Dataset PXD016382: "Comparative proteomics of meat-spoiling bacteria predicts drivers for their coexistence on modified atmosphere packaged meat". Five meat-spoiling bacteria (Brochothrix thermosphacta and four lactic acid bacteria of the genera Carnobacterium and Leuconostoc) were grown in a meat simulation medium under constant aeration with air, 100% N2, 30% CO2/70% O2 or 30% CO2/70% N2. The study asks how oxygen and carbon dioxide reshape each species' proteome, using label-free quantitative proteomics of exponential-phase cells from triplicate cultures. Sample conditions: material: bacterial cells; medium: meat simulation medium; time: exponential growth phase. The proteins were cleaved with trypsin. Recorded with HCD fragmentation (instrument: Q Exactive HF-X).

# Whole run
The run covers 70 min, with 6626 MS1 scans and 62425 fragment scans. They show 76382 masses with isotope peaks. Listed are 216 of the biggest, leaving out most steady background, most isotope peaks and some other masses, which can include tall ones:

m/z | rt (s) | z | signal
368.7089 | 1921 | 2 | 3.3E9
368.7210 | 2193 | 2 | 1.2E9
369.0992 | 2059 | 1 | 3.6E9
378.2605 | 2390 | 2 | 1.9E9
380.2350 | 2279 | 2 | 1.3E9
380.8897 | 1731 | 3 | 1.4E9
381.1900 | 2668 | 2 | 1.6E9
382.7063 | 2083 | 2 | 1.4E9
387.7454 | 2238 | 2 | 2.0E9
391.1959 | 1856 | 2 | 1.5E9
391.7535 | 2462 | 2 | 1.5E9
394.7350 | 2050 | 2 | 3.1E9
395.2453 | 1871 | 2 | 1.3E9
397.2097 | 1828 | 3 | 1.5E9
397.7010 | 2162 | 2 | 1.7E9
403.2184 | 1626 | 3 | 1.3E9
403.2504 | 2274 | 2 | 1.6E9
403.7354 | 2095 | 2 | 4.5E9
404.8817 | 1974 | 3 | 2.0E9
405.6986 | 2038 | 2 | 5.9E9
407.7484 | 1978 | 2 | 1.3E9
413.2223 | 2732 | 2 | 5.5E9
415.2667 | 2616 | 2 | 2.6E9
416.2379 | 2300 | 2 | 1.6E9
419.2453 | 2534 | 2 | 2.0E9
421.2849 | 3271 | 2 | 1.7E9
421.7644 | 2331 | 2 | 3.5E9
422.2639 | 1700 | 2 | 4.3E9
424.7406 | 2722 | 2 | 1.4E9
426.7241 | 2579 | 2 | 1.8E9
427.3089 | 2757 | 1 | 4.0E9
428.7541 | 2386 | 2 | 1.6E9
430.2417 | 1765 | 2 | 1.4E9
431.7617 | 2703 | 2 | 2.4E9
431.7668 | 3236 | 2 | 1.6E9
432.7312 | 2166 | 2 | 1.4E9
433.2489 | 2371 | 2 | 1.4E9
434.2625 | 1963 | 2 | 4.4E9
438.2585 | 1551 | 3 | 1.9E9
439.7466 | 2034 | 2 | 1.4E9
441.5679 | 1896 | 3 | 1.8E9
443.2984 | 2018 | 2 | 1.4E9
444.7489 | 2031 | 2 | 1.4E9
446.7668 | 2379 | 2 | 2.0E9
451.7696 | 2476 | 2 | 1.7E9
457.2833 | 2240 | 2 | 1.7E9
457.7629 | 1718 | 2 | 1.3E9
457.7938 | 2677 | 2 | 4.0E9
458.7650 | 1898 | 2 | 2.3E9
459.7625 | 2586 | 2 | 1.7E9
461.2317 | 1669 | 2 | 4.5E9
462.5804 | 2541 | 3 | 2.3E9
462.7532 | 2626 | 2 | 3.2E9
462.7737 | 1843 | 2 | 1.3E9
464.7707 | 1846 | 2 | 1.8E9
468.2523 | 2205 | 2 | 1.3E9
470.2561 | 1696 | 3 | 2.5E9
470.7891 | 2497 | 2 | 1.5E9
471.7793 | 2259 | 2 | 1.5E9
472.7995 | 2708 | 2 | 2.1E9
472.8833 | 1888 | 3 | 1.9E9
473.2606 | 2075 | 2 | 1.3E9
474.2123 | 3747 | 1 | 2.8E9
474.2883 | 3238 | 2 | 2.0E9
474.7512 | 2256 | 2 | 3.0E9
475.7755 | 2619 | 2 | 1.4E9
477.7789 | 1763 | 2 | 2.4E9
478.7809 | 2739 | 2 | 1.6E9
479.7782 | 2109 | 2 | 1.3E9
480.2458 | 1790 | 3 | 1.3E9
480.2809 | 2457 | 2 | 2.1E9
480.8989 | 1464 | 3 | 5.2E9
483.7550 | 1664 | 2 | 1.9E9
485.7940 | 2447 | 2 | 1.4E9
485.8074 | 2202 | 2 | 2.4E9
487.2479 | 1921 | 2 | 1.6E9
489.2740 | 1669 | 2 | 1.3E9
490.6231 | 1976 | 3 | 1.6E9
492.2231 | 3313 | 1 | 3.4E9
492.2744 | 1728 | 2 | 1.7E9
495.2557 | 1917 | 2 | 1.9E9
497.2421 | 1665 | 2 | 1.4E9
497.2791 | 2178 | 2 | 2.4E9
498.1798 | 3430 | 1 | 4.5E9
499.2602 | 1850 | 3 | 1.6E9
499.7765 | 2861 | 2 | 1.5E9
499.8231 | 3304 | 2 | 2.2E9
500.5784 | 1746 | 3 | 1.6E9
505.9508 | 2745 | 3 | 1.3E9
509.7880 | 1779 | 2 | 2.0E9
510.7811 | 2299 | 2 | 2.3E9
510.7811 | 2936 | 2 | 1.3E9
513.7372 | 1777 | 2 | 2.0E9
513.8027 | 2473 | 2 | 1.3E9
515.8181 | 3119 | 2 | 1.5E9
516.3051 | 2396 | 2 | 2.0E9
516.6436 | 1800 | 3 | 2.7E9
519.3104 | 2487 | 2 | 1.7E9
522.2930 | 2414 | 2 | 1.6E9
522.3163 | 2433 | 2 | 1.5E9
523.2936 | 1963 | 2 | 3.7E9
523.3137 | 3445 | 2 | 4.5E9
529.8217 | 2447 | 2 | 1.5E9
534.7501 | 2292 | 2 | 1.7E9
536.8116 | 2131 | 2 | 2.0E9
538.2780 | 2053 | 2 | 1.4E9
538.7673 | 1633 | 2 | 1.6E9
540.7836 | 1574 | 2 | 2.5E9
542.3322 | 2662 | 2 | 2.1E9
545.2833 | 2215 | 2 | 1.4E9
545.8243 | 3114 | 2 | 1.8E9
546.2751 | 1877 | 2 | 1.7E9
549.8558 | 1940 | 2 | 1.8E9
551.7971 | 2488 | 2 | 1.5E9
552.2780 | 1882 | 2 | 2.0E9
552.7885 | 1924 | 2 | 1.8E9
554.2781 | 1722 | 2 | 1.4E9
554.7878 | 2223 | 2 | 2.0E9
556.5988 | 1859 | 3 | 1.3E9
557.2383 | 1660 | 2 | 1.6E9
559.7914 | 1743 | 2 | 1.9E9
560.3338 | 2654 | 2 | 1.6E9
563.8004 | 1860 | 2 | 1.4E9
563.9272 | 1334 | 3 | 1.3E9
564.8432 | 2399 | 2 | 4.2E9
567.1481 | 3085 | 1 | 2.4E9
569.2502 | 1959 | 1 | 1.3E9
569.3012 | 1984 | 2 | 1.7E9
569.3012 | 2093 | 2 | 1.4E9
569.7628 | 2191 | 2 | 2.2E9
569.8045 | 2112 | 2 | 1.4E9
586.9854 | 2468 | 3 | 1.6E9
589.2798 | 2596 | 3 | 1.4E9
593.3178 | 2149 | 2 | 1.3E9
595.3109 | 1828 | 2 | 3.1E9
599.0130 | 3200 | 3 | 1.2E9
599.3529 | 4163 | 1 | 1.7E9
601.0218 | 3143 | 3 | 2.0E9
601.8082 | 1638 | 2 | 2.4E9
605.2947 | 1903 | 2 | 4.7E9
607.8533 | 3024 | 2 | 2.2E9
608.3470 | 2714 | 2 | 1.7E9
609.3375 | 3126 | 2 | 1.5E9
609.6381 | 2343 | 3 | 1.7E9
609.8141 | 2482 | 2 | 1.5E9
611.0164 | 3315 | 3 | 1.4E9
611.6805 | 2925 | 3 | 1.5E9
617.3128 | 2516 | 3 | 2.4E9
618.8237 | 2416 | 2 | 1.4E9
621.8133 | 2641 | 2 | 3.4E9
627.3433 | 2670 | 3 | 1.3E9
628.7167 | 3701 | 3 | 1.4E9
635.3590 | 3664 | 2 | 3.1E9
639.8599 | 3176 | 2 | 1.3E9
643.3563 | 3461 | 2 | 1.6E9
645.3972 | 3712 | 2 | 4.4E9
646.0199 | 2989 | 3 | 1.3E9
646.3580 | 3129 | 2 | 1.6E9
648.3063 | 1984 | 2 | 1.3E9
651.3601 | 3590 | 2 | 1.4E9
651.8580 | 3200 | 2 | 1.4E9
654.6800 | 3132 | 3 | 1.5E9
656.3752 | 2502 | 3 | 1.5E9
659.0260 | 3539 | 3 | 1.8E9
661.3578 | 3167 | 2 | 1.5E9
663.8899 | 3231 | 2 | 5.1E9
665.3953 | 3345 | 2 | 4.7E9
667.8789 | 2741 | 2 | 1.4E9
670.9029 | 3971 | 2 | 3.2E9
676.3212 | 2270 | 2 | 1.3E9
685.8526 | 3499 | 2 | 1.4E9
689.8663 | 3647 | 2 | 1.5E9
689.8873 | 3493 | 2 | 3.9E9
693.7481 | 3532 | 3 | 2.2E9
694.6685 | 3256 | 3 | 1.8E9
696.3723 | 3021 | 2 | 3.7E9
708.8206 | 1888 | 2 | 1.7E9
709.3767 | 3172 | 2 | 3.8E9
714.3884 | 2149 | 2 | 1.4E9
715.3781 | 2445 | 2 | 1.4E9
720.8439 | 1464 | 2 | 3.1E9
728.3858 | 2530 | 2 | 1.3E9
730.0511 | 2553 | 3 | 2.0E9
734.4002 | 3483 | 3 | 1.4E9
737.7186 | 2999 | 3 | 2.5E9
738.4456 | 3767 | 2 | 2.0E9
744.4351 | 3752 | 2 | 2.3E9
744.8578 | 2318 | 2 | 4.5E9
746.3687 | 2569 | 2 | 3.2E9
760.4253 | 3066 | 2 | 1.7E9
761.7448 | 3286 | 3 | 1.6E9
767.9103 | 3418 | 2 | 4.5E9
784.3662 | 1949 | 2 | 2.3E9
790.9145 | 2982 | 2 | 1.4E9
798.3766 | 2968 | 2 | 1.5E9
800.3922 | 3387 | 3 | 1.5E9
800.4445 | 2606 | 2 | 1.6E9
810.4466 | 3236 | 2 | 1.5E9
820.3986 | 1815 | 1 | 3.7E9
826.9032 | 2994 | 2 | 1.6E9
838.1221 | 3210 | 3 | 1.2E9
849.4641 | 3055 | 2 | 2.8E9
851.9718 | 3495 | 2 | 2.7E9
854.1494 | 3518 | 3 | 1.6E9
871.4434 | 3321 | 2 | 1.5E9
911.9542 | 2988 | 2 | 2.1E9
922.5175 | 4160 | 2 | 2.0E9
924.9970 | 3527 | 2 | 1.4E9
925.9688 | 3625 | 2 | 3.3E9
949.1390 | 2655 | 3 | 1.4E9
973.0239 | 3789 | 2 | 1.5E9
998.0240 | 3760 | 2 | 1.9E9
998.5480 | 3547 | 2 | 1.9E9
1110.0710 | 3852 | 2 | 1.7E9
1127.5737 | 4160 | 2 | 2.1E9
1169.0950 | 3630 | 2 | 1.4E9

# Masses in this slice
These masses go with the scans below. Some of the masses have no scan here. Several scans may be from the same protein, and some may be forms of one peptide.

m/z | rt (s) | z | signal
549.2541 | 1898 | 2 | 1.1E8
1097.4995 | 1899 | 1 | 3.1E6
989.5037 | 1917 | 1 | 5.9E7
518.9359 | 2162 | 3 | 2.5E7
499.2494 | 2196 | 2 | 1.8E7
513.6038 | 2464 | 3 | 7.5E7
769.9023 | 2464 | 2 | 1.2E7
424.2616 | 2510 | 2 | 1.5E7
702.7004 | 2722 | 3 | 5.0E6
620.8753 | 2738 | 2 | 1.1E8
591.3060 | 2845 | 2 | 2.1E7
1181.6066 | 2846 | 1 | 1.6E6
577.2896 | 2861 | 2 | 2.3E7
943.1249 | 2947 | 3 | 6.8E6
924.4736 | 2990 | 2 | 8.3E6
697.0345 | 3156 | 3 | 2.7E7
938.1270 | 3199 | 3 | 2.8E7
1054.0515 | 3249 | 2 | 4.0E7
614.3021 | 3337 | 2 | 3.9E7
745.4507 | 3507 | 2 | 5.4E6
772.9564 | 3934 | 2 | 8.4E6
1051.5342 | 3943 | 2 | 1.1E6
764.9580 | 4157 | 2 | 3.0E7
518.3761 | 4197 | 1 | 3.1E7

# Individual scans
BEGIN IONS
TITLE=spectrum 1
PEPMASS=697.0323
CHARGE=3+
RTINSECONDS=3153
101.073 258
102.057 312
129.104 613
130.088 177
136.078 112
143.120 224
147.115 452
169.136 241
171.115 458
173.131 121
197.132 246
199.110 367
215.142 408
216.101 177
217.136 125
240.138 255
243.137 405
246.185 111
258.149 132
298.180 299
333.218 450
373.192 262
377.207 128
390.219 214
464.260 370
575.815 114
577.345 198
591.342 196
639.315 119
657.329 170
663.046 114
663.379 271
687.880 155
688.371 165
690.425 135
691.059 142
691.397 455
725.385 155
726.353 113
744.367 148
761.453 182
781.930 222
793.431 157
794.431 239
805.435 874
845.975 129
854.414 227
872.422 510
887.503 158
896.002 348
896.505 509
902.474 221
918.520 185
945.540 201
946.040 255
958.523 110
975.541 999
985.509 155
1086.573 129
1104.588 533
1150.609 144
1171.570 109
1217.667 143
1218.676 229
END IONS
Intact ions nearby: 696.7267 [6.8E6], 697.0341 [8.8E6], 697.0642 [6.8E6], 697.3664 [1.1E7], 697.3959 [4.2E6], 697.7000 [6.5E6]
Annotation: 147.12: y1, 246.19: y2, 333.22: y3, 464.26: y4, 577.35: y5, 691.40: y6, 805.44: y7, 918.52: y8, 975.54: y9, 1104.59: y10, 1217.67: y11, 258.15: b2, 657.33: b6, 744.37: b7, 872.42: b8, 985.51: b9, 1171.57: b11, 129.10: y1-H2O, 130.09: y1-NH3, 958.52: y9-NH3, 1086.57: y10-H2O, 240.14: b2-H2O, 639.32: b6-H2O, 726.35: b7-H2O, 854.41: b8-H2O, 102.06: a1, 143.12: int GL-CO, 171.12: int GL, 215.14: int LE-CO, 216.10: int SQ, 243.14: int LE, 101.07: immonium Q
Suggested sequence: EKGLNDSQLEGLNNLMSVK, 99%

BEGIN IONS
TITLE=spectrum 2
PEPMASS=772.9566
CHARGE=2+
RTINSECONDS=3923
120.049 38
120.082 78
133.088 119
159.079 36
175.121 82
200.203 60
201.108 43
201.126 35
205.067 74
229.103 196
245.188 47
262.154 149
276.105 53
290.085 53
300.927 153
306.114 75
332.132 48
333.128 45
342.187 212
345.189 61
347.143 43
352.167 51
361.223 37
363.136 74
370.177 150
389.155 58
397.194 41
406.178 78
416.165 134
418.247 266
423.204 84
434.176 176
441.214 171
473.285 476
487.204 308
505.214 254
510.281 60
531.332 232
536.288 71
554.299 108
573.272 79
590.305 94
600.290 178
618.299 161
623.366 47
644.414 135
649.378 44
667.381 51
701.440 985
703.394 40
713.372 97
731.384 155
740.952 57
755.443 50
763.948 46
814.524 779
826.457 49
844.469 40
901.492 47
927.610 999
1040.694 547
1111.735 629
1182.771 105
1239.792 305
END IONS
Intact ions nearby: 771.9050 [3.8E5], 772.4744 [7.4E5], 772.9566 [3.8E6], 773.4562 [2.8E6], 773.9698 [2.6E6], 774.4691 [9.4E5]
Annotation: 175.12: y1, 262.15: y2, 361.22: y3, 418.25: y4, 531.33: y5, 644.41: y6, 701.44: y7, 814.52: y8, 927.61: y9, 1040.69: y10, 1111.74: y11, 1182.77: y12, 1239.79: y13, 159.08: b2, 306.11: b3, 363.14: b4, 434.18: b5, 505.21: b6, 618.30: b7, 731.38: b8, 844.47: b9, 901.49: b10, 370.18: b5-CH4SO, 416.17: b5-H2O, 441.21: b6-CH4SO, 487.20: b6-H2O, 554.30: b7-CH4SO, 600.29: b7-H2O, 667.38: b8-CH4SO, 713.37: b8-H2O, 826.46: b9-H2O, 406.18: a5, 590.31: a7, 740.95: parent-CH4SO^2+, 763.95: parent-H2O^2+, 205.07: int GM[Oxidation], 276.11: int M[Oxidation]GA, 333.13: int GM[Oxidation]GA, 347.14: int M[Oxidation]GAA
Suggested sequence: TGM[Oxidation]GAAILLGILGVSR, 99%

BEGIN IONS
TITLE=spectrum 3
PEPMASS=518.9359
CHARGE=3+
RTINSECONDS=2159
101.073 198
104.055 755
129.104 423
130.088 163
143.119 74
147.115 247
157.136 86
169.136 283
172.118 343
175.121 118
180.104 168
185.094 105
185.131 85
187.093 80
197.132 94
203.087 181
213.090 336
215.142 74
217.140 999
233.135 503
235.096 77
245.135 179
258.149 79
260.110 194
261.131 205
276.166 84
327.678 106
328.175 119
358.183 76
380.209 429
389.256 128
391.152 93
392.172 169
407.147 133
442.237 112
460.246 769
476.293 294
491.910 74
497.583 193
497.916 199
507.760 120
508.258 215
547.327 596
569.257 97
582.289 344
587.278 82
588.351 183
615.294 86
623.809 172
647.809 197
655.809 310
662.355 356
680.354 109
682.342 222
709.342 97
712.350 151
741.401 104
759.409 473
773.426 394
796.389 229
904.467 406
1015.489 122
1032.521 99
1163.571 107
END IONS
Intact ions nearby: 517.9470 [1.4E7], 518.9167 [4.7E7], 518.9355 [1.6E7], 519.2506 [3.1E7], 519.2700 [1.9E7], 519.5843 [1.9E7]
Annotation: 175.12: y1, 389.26: y3, 476.29: y4, 547.33: y5, 662.36: y6, 759.41: y7, 380.21: y7^2+, 569.26: b5, 682.34: b6, 796.39: b7, 741.40: y7-H2O, 104.06: immonium M
Suggested sequence: GM[Oxidation]LHNLNPDASITR, 99%
Apparently also in the isolation window: MLM[Oxidation]MQMGQKPSEK (3+, m/z 518.92): 147.12: y1, 245.14: b2, 392.17: b3, 460.25: y4, 773.43: y7, 904.47: y8, 1032.52: y9, 1163.57: y10

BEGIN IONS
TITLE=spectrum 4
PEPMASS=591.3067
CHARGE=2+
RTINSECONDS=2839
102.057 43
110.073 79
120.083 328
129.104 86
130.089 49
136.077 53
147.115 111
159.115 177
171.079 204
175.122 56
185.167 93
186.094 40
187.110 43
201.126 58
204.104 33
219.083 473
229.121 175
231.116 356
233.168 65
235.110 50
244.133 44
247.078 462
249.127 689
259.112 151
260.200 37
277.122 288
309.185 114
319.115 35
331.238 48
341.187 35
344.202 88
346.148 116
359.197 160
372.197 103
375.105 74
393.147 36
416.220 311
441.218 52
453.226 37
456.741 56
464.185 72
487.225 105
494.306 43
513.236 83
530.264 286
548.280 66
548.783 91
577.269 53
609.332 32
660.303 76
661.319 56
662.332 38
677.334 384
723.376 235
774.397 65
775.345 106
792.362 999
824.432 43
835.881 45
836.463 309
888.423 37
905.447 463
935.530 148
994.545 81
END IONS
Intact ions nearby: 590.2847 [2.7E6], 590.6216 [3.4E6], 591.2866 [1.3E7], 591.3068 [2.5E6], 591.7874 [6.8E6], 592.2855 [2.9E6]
Annotation: 147.12: y1, 260.20: y2, 331.24: y3, 494.31: y4, 609.33: y5, 723.38: y6, 836.46: y7, 935.53: y8, 247.08: b2, 346.15: b3, 129.10: y1-H2O, 130.09: y1-NH3, 441.22: b4-H2O, 219.08: a2, 344.20: int MVI, 393.15: int NDY, 464.19: int NDYA, 136.08: immonium Y
Suggested sequence: DMVINDYAIK, 99%
Apparently also in the isolation window: EFIDFNGPDK (2+, m/z 591.29): 277.12: b2, 359.20: y3, 416.22: y4, 530.26: y5, 677.33: y6, 792.36: y7, 905.45: y8

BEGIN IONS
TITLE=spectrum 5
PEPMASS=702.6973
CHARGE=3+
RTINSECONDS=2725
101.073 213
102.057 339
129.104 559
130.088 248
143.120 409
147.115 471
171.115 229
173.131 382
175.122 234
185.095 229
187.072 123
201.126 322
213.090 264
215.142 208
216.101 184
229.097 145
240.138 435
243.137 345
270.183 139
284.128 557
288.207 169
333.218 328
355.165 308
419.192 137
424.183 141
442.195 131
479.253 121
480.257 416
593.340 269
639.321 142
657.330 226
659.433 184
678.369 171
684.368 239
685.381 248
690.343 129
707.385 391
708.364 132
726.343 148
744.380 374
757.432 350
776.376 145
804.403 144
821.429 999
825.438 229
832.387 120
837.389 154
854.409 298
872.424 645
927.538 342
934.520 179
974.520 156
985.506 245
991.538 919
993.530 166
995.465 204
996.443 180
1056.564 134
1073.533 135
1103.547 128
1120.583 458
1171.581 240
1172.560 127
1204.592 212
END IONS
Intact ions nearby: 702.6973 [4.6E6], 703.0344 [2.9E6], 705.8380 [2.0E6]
Annotation: 147.12: y1, 333.22: y3, 480.26: y4, 593.34: y5, 707.39: y6, 821.43: y7, 934.52: y8, 991.54: y9, 1120.58: y10, 657.33: b6, 872.42: b8, 985.51: b9, 1171.58: b11, 129.10: y1-H2O, 130.09: y1-NH3, 757.43: y7-CH4SO, 804.40: y7-NH3, 927.54: y9-CH4SO, 974.52: y9-NH3, 1103.55: y10-NH3, 240.14: b2-H2O, 639.32: b6-H2O, 854.41: b8-H2O, 102.06: a1, 143.12: int GL-CO, 171.12: int GL, 187.07: int EG, 215.14: int LE-CO, 216.10: int SQ, 229.10: int NN, 243.14: int LE, 101.07: immonium Q
Suggested sequence: EKGLNDSQLEGLNNLM[Oxidation]SVK isolated at M+1, 99%

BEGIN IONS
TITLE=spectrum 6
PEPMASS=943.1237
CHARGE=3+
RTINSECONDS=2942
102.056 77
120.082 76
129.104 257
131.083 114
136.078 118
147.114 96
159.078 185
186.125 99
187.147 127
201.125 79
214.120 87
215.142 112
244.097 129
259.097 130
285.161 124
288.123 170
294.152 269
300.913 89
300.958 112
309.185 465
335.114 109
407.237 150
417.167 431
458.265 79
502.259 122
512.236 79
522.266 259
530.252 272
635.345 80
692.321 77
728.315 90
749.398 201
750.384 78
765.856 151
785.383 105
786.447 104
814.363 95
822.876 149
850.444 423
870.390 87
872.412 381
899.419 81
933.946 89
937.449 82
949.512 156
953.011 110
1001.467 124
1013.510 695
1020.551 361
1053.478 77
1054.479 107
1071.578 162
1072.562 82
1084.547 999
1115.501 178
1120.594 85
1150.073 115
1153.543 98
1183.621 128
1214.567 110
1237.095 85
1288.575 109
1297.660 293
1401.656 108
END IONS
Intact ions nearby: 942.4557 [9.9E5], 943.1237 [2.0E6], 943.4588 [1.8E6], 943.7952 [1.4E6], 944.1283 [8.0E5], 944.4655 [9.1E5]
Annotation: 147.11: y1, 294.15: y2, 407.24: y3, 522.27: y4, 635.35: y5, 749.40: y6, 850.44: y7, 1013.51: y8, 1084.55: y9, 1183.62: y10, 1297.66: y11, 159.08: b2, 288.12: b3, 417.17: b4, 530.25: b5, 1288.58: b12, 1401.66: b13, 765.86: b14^2+, 822.88: b15^2+, 872.41: b16^2+, 1153.54: b21^2+, 129.10: y1-H2O, 458.27: y4-CH4SO, 786.45: y7-CH4SO, 949.51: y8-CH4SO, 1020.55: y9-CH4SO, 512.24: b5-H2O, 728.32: b7-H2O, 692.32: b13-H2O^2+, 814.36: b15-NH3^2+, 899.42: b17-NH3^2+, 131.08: a2, 502.26: a5, 937.45: parent-NH3^3+, 186.13: int NV-CO, 201.13: int IS, 214.12: int NV, 244.10: int EN, 259.10: int EE, 285.16: int NVA, 102.06: immonium E, 136.08: immonium Y
Suggested sequence: SAEEISEKPDDSLENVAYTNIDIM[Oxidation]K, 99%

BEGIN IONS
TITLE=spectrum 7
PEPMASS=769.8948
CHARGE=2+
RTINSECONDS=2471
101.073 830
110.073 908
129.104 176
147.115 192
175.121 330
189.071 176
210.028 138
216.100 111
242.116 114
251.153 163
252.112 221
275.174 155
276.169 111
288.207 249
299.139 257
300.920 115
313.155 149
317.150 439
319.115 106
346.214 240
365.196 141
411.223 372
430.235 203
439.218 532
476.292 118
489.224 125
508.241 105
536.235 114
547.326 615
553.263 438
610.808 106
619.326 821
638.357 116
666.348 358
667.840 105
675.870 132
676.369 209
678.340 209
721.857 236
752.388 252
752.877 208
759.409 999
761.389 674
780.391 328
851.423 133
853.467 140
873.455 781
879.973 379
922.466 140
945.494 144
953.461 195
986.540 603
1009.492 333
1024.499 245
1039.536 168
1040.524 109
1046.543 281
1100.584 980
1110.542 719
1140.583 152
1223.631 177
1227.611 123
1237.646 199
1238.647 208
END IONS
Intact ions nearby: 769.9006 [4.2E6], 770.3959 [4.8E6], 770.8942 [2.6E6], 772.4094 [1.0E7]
Relative to scan 3, this peptide measures about 16.01 Da lighter. The peaks in common include scan 3's y1, y4, y5 and y7. Shifted by that mass: that scan's b7 to 780.39.
Annotation: 175.12: y1, 276.17: y2, 476.29: y4, 547.33: y5, 759.41: y7, 873.46: y8, 986.54: y9, 1100.58: y10, 1237.65: y11, 619.33: y11^2+, 675.87: y12^2+, 189.07: b2, 439.22: b4, 553.26: b5, 666.35: b6, 780.39: b7, 610.81: y11-NH3^2+, 536.24: b5-NH3, 411.22: a4, 638.36: a6, 761.39: parent-NH3^2+, 251.15: int LH, 252.11: int HN, 365.20: int LHN, 110.07: immonium H, 676.37: y12^2+ M+1, 1238.65: y11 M+1
Suggested sequence: GMLHNLNPDASITR, 90%

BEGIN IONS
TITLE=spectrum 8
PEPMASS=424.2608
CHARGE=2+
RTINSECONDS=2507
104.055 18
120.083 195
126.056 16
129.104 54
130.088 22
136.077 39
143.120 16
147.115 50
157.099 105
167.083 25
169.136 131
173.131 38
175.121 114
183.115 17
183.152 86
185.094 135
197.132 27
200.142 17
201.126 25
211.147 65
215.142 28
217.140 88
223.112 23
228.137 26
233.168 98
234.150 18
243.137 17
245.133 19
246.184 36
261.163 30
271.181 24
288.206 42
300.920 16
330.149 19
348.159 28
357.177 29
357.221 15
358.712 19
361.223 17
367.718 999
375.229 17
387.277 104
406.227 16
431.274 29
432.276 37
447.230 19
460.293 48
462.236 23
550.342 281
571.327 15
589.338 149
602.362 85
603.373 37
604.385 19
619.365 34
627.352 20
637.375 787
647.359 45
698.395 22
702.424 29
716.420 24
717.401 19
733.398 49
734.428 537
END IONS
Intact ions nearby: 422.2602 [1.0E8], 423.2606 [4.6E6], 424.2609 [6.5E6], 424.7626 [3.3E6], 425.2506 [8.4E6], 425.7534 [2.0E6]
Annotation: 175.12: y1, 288.21: y2, 387.28: y3, 550.34: y4, 637.38: y5, 734.43: y6, 367.72: y6^2+, 211.15: b2, 271.18: y2-NH3, 619.37: y5-H2O, 716.42: y6-H2O, 717.40: y6-NH3, 358.71: y6-H2O^2+, 183.15: a2, 157.10: int PS-CO, 167.08: int PS-H2O, 185.09: int PS, 330.15: int PSY-H2O, 348.16: int PSY, 447.23: int PSYV, 136.08: immonium Y
Suggested sequence: IPSYVLR, 99%

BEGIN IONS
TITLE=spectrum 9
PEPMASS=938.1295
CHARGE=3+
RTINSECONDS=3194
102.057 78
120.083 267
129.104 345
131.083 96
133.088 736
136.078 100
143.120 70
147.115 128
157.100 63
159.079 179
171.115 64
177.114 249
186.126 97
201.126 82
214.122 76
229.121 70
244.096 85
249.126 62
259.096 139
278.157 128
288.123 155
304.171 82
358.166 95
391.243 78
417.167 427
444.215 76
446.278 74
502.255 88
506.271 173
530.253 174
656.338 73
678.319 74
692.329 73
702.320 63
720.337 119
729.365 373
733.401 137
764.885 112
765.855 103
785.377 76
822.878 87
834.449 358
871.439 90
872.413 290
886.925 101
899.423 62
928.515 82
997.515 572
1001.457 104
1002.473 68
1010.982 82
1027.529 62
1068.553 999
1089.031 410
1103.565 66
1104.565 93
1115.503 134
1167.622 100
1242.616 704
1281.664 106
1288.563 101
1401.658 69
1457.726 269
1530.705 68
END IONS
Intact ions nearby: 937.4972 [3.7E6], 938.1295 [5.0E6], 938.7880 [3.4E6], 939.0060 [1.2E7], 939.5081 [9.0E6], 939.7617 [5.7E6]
Annotation: 147.12: y1, 278.16: y2, 391.24: y3, 506.27: y4, 733.40: y6, 834.45: y7, 997.52: y8, 1068.55: y9, 1167.62: y10, 1281.66: y11, 159.08: b2, 288.12: b3, 417.17: b4, 530.25: b5, 1288.56: b12, 1401.66: b13, 1530.71: b14, 765.86: b14^2+, 822.88: b15^2+, 872.41: b16^2+, 129.10: y1-H2O, 1089.03: y19-H2O^2+, 692.33: b13-H2O^2+, 899.42: b17-NH3^2+, 131.08: a2, 502.26: a5, 143.12: int VA-CO, 171.12: int VA, 186.13: int NV-CO, 201.13: int IS, 214.12: int NV, 229.12: int ID, 244.10: int EN, 259.10: int EE, 444.22: int SLEN, 102.06: immonium E, 136.08: immonium Y
Suggested sequence: SAEEISEKPDDSLENVAYTNIDIMK isolated at M+1, 99%

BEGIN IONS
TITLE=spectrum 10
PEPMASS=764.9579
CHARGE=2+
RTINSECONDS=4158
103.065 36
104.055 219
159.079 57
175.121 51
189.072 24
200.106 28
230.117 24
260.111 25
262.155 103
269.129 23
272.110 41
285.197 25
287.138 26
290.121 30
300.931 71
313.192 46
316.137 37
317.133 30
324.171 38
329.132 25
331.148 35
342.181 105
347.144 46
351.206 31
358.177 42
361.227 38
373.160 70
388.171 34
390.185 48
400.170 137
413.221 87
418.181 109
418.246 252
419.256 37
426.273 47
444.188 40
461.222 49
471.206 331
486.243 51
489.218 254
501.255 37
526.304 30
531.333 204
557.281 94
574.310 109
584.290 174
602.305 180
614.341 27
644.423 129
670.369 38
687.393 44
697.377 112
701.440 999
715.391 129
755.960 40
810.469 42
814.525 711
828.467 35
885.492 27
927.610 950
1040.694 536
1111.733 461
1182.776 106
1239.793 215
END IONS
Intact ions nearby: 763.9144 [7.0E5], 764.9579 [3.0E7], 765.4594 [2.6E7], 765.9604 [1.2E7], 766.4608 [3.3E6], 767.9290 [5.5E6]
Compared with scan 2, this peptide measures about 16.00 Da lighter. The peaks in common include scan 2's y6, y7, y8, y9, y10, y11, y12 and y13. Shifted by that mass: that scan's b3 to 290.12, b4 to 347.14, b5 to 418.18, b6 to 489.22, b7 to 602.31.
Annotation: 175.12: y1, 262.16: y2, 361.23: y3, 418.25: y4, 531.33: y5, 644.42: y6, 701.44: y7, 814.53: y8, 927.61: y9, 1040.69: y10, 1111.73: y11, 1182.78: y12, 1239.79: y13, 159.08: b2, 290.12: b3, 347.14: b4, 418.18: b5, 489.22: b6, 602.31: b7, 715.39: b8, 885.49: b10, 272.11: b3-H2O, 329.13: b4-H2O, 400.17: b5-H2O, 471.21: b6-H2O, 584.29: b7-H2O, 697.38: b8-H2O, 810.47: b9-H2O, 390.19: a5, 461.22: a6, 574.31: a7, 687.39: a8, 755.96: parent-H2O^2+, 189.07: int GM, 200.11: int GAA, 260.11: int MGA, 313.19: int GAAI, 317.13: int GMGA, 331.15: int MGAA, 104.06: immonium M
Suggested sequence: TGMGAAILLGILGVSR, 99%

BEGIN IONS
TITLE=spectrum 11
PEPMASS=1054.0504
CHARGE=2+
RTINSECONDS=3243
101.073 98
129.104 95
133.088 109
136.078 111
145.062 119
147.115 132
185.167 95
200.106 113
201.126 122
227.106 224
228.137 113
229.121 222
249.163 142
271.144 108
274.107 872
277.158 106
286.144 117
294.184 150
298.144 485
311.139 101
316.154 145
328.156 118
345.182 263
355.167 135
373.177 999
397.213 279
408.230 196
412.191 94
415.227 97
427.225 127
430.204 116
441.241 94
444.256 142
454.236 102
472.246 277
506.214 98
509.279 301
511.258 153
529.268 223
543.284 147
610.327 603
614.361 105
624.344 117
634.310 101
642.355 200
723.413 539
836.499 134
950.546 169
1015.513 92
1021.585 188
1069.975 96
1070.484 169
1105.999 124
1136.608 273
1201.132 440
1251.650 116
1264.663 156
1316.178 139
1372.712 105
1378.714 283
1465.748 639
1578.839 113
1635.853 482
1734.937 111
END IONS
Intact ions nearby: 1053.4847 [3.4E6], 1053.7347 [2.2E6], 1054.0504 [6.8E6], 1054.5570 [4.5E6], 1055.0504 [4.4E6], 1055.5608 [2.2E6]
Annotation: 147.12: y1, 294.18: y2, 408.23: y3, 509.28: y4, 610.33: y5, 723.41: y6, 836.50: y7, 950.55: y8, 1021.59: y9, 1136.61: y10, 1264.66: y11, 1378.71: y12, 1465.75: y13, 1578.84: y14, 1635.85: y15, 1734.94: y16, 145.06: b2, 274.11: b3, 373.18: b4, 472.25: b5, 529.27: b6, 642.36: b7, 129.10: y1-H2O, 277.16: y2-NH3, 355.17: b4-H2O, 454.24: b5-H2O, 511.26: b6-H2O, 624.34: b7-H2O, 345.18: a4, 614.36: a7, 201.13: int LS, 228.14: int NI, 229.12: int EV, 286.14: int GEV, 101.07: immonium Q
Suggested sequence: SGEVVGLSNQDANILTTNFK, 99%

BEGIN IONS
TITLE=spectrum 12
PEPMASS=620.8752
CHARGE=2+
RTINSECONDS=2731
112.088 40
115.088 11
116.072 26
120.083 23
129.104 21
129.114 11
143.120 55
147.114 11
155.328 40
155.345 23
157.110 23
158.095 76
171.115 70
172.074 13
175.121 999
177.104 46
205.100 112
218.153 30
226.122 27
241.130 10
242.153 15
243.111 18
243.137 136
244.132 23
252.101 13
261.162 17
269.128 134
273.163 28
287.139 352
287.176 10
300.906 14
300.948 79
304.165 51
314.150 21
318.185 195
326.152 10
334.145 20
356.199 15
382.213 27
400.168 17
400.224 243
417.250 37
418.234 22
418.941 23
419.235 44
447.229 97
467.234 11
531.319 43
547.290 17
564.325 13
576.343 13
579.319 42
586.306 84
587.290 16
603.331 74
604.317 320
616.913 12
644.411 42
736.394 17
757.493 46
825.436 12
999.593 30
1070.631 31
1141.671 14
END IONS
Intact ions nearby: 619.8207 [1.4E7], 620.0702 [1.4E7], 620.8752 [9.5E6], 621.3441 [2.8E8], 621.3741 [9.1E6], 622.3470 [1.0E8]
Annotation: 147.11: y1, 218.15: y2, 418.23: y4, 531.32: y5, 644.41: y6, 757.49: y7, 999.59: y9, 1070.63: y10, 1141.67: y11, 171.12: b2, 242.15: b3, 356.20: b4, 129.10: y1-H2O, 400.22: y4-H2O, 467.23: b5-NH3, 143.12: a2
Suggested sequence: VAANQLILAEAK, 99%

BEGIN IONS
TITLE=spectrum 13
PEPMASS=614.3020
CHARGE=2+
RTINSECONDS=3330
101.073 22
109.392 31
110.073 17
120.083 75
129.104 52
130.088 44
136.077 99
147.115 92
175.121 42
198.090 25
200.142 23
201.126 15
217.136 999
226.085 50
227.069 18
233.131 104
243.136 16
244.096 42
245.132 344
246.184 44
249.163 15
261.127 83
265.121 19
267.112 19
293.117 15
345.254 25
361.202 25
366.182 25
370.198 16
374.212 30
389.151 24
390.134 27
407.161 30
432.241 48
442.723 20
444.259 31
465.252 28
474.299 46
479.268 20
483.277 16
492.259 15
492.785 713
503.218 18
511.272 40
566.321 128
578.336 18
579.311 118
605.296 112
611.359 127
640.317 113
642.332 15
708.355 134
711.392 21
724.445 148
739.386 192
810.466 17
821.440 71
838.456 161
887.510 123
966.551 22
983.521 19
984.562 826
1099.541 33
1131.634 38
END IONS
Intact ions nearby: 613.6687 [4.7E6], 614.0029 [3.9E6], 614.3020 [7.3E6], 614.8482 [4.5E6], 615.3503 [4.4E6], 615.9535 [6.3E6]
Annotation: 175.12: y1, 361.20: y2, 432.24: y3, 579.31: y4, 708.36: y5, 821.44: y6, 1099.54: y8, 244.10: b2, 407.16: b3, 226.09: b2-H2O, 227.07: b2-NH3, 389.15: b3-H2O, 390.13: b3-NH3, 503.22: b4-NH3, 101.07: a1, 605.30: parent-H2O^2+, 120.08: immonium F, 136.08: immonium Y
Suggested sequence: QDYLEFAWR, 99%

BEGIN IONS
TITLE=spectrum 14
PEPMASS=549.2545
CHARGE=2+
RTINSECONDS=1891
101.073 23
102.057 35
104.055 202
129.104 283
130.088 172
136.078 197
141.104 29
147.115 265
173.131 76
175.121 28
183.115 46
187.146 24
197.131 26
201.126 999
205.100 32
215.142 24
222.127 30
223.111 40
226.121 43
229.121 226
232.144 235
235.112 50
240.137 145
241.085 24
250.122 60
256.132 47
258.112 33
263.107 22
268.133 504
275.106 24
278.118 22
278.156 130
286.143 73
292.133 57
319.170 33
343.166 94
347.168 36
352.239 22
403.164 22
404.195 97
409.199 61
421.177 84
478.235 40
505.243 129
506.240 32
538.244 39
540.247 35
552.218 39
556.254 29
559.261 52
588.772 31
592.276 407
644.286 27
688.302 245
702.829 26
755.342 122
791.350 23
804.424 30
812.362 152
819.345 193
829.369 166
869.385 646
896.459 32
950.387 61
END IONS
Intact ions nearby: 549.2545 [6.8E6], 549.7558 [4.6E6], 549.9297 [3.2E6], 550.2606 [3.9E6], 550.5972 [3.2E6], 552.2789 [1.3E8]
Annotation: 175.12: y1, 232.14: y2, 347.17: y3, 404.20: y4, 505.24: y5, 592.28: y6, 755.34: y7, 812.36: y8, 869.39: y9, 229.12: b2, 286.14: b3, 343.17: b4, 268.13: b3-H2O, 201.13: a2, 540.25: parent-H2O^2+, 278.12: int GGY, 136.08: immonium Y
Suggested sequence: DLGGYSTGDGR, 99%

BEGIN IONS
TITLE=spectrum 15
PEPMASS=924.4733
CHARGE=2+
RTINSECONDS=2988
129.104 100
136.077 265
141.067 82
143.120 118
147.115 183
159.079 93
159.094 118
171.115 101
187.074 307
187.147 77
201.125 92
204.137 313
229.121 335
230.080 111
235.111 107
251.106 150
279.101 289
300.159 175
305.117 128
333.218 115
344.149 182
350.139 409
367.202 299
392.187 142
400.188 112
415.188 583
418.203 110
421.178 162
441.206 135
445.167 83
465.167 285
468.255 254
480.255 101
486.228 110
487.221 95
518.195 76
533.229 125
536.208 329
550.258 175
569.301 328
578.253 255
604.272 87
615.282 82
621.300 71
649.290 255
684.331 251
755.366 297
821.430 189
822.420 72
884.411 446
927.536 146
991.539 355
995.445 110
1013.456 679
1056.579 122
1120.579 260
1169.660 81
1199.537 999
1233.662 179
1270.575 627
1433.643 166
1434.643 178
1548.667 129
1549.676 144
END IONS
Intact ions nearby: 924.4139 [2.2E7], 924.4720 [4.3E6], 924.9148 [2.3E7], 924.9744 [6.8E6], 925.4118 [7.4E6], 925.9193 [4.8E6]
Annotation: 147.12: y1, 333.22: y3, 480.26: y4, 821.43: y7, 991.54: y9, 1120.58: y10, 1233.66: y11, 171.12: b2, 400.19: b4, 487.22: b5, 615.28: b6, 129.10: y1-H2O, 927.54: y9-CH4SO, 1056.58: y10-CH4SO, 143.12: a2
Suggested sequence: GLNDSQLEGLNNLM[Oxidation]SVK, 90%
Apparently also in the isolation window: ADIDYAWEEADTTYGK (2+, m/z 924.41): 187.07: b2, 204.14: y2, 300.16: b3, 367.20: y3, 415.19: b4, 468.26: y4, 569.30: y5, 578.25: b5, 649.29: b6, 684.33: y6, 755.37: y7, 884.41: y8, 1013.46: y9, 1199.54: y10, 1270.58: y11, 1433.64: y12, 1548.67: y13

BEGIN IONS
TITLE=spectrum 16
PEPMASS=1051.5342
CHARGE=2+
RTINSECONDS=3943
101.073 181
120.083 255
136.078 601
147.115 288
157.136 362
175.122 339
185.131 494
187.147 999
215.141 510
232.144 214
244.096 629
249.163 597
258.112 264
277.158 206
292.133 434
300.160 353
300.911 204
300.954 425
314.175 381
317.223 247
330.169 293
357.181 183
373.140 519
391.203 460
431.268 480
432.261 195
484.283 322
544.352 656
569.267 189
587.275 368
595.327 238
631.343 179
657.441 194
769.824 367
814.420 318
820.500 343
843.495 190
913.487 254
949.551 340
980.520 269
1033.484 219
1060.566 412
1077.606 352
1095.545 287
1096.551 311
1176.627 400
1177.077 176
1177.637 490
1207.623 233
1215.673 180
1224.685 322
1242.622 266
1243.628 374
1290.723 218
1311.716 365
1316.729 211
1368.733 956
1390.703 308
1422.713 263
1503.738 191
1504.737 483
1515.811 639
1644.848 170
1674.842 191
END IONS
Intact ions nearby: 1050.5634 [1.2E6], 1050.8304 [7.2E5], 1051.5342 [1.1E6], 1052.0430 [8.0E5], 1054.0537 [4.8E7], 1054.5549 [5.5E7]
Annotation: 147.12: y1, 317.22: y3, 431.27: y4, 544.35: y5, 657.44: y6, 820.50: y7, 949.55: y8, 1077.61: y9, 1224.69: y10, 1311.72: y11, 1368.73: y12, 1515.81: y13, 1644.85: y14, 215.14: b2, 330.17: b3, 587.28: b5, 1060.57: y9-NH3, 814.42: y14-NH3^2+, 569.27: b5-H2O, 187.15: a2, 244.10: int DQ, 249.16: int YI-CO, 258.11: int QE, 277.16: int YI, 357.18: int IDQ, 373.14: int DQE, 101.07: immonium Q, 120.08: immonium F, 136.08: immonium Y
Suggested sequence: TIDQEFGSFQEYILNGLK, 90%
Apparently also in the isolation window: GAYVISPQAGEKPAGILIATGSEVALAIEAQK (3+, m/z 1051.59): 292.13: b3, 391.20: b4, 1215.67: y12, 1316.73: y13

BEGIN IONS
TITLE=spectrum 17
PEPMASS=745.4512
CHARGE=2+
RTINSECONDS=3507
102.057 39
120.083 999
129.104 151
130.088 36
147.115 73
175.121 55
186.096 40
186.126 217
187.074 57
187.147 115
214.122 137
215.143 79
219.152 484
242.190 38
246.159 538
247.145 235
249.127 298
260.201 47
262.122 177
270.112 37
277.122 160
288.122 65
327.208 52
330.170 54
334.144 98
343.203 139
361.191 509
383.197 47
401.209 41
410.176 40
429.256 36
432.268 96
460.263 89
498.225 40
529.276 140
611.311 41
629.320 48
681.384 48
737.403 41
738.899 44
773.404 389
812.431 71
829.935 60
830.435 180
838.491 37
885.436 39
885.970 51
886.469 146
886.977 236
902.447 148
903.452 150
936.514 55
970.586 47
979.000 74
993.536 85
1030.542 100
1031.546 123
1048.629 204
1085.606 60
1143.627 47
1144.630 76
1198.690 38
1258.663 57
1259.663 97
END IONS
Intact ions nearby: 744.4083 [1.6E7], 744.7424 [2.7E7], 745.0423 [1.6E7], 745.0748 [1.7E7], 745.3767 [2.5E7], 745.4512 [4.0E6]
Annotation: 175.12: y1, 838.49: y8, 1048.63: y10, 215.14: b2, 343.20: b3, 187.15: a2
Suggested sequence: TIQVPLPADIPLGR, 40%
Apparently also in the isolation window: VFNVLGETIDLKEPFPADAR (3+, m/z 744.41): 246.16: y2, 361.19: b3, 460.26: b4, 773.40: y7, 902.45: y8, 1030.54: y9, 1143.63: y10, 1258.66: y11

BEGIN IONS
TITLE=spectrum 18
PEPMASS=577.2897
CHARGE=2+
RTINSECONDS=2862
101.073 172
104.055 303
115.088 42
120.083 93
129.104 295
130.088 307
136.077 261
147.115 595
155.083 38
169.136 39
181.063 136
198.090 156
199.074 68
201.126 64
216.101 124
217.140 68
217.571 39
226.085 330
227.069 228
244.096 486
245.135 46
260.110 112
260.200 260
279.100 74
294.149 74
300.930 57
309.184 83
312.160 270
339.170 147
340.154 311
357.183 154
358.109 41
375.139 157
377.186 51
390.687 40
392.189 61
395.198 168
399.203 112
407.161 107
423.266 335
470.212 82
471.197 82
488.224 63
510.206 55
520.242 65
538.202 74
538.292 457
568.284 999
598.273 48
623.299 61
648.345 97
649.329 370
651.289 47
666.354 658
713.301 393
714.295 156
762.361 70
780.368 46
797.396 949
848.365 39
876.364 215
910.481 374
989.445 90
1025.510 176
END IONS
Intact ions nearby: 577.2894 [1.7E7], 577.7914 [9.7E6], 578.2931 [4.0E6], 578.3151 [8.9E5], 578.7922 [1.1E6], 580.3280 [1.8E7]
Annotation: 147.12: y1, 260.20: y2, 423.27: y3, 538.29: y4, 666.35: y5, 797.40: y6, 399.20: y6^2+, 910.48: y7, 1025.51: y8, 244.10: b2, 357.18: b3, 488.22: b4, 129.10: y1-H2O, 130.09: y1-NH3, 648.35: y5-H2O, 649.33: y5-NH3, 780.37: y6-NH3, 390.69: y6-NH3^2+, 226.09: b2-H2O, 227.07: b2-NH3, 339.17: b3-H2O, 340.15: b3-NH3, 470.21: b4-H2O, 471.20: b4-NH3, 598.27: b5-H2O, 713.30: b6-H2O, 876.36: b7-H2O, 989.45: b8-H2O, 101.07: a1, 216.10: a2, 568.28: parent-H2O^2+, 217.14: int IM-CO, 245.14: int IM, 260.11: int MQ, 279.10: int DY, 375.14: int MQD, 392.19: int DYL, 407.16: int QDY, 538.20: int MQDY, 104.06: immonium M, 136.08: immonium Y
Suggested sequence: QDIMQDYLK, 99%

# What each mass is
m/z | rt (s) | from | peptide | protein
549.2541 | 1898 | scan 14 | DLGGYSTGDGR | Tyrosine-protein phosphatase (A0AAW9K7F6)
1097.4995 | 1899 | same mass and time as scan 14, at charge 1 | DLGGYSTGDGR | Tyrosine-protein phosphatase (A0AAW9K7F6)
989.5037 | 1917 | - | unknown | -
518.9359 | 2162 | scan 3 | GM[Oxidation]LHNLNPDASITR | Tyrosine-protein phosphatase (A0AAW9K7F6)
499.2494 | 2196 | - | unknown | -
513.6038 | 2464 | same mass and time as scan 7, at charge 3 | GMLHNLNPDASITR | Tyrosine-protein phosphatase (A0AAW9K7F6)
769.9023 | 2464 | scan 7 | GMLHNLNPDASITR | Tyrosine-protein phosphatase (A0AAW9K7F6)
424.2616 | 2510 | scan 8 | IPSYVLR | Uncharacterized protein (A0AAW9JRJ8)
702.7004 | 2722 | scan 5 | EKGLNDSQLEGLNNLM[Oxidation]SVK isolated at M+1 | Tyrosine-protein phosphatase (A0AAW9K7F6)
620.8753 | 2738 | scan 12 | VAANQLILAEAK | Tyrosine-protein phosphatase (A0AAW9K7F6)
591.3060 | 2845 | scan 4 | DMVINDYAIK | Tyrosine-protein phosphatase (A0AAW9K7F6)
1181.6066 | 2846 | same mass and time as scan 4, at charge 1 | DMVINDYAIK | Tyrosine-protein phosphatase (A0AAW9K7F6)
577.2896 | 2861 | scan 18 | QDIMQDYLK | Tyrosine-protein phosphatase (A0AAW9K7F6)
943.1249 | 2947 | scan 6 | SAEEISEKPDDSLENVAYTNIDIM[Oxidation]K | Tyrosine-protein phosphatase (A0AAW9K7F6)
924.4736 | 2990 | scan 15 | GLNDSQLEGLNNLM[Oxidation]SVK | Tyrosine-protein phosphatase (A0AAW9K7F6)
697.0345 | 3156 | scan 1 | EKGLNDSQLEGLNNLMSVK | Tyrosine-protein phosphatase (A0AAW9K7F6)
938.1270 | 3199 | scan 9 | SAEEISEKPDDSLENVAYTNIDIMK isolated at M+1 | Tyrosine-protein phosphatase (A0AAW9K7F6)
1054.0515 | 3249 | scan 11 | SGEVVGLSNQDANILTTNFK | Tyrosine-protein phosphatase (A0AAW9K7F6)
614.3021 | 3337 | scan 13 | QDYLEFAWR | Tyrosine-protein phosphatase (A0AAW9K7F6)
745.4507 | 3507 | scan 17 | TIQVPLPADIPLGR (only a guess) | Uncharacterized protein (A0AAW9JRJ8), if the peptide is right
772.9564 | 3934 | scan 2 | TGM[Oxidation]GAAILLGILGVSR | Tyrosine-protein phosphatase (A0AAW9K7F6)
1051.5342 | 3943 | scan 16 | TIDQEFGSFQEYILNGLK | Tyrosine-protein phosphatase (A0AAW9K7F6)
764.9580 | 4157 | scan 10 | TGMGAAILLGILGVSR | Tyrosine-protein phosphatase (A0AAW9K7F6)
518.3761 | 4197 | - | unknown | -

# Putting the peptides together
- Scans 1, 2, 3, 4, 5, 6, 7, 9, 10, 11, 12, 13, 14, 15, 16 and 18: 12 peptides of Tyrosine-protein phosphatase (RAK27_10995, A0AAW9K7F6). These scans cover residues 12-22, 32-51, 60-84, 95-108, 115-124, 152-176 and 182-239 of its 254 residues.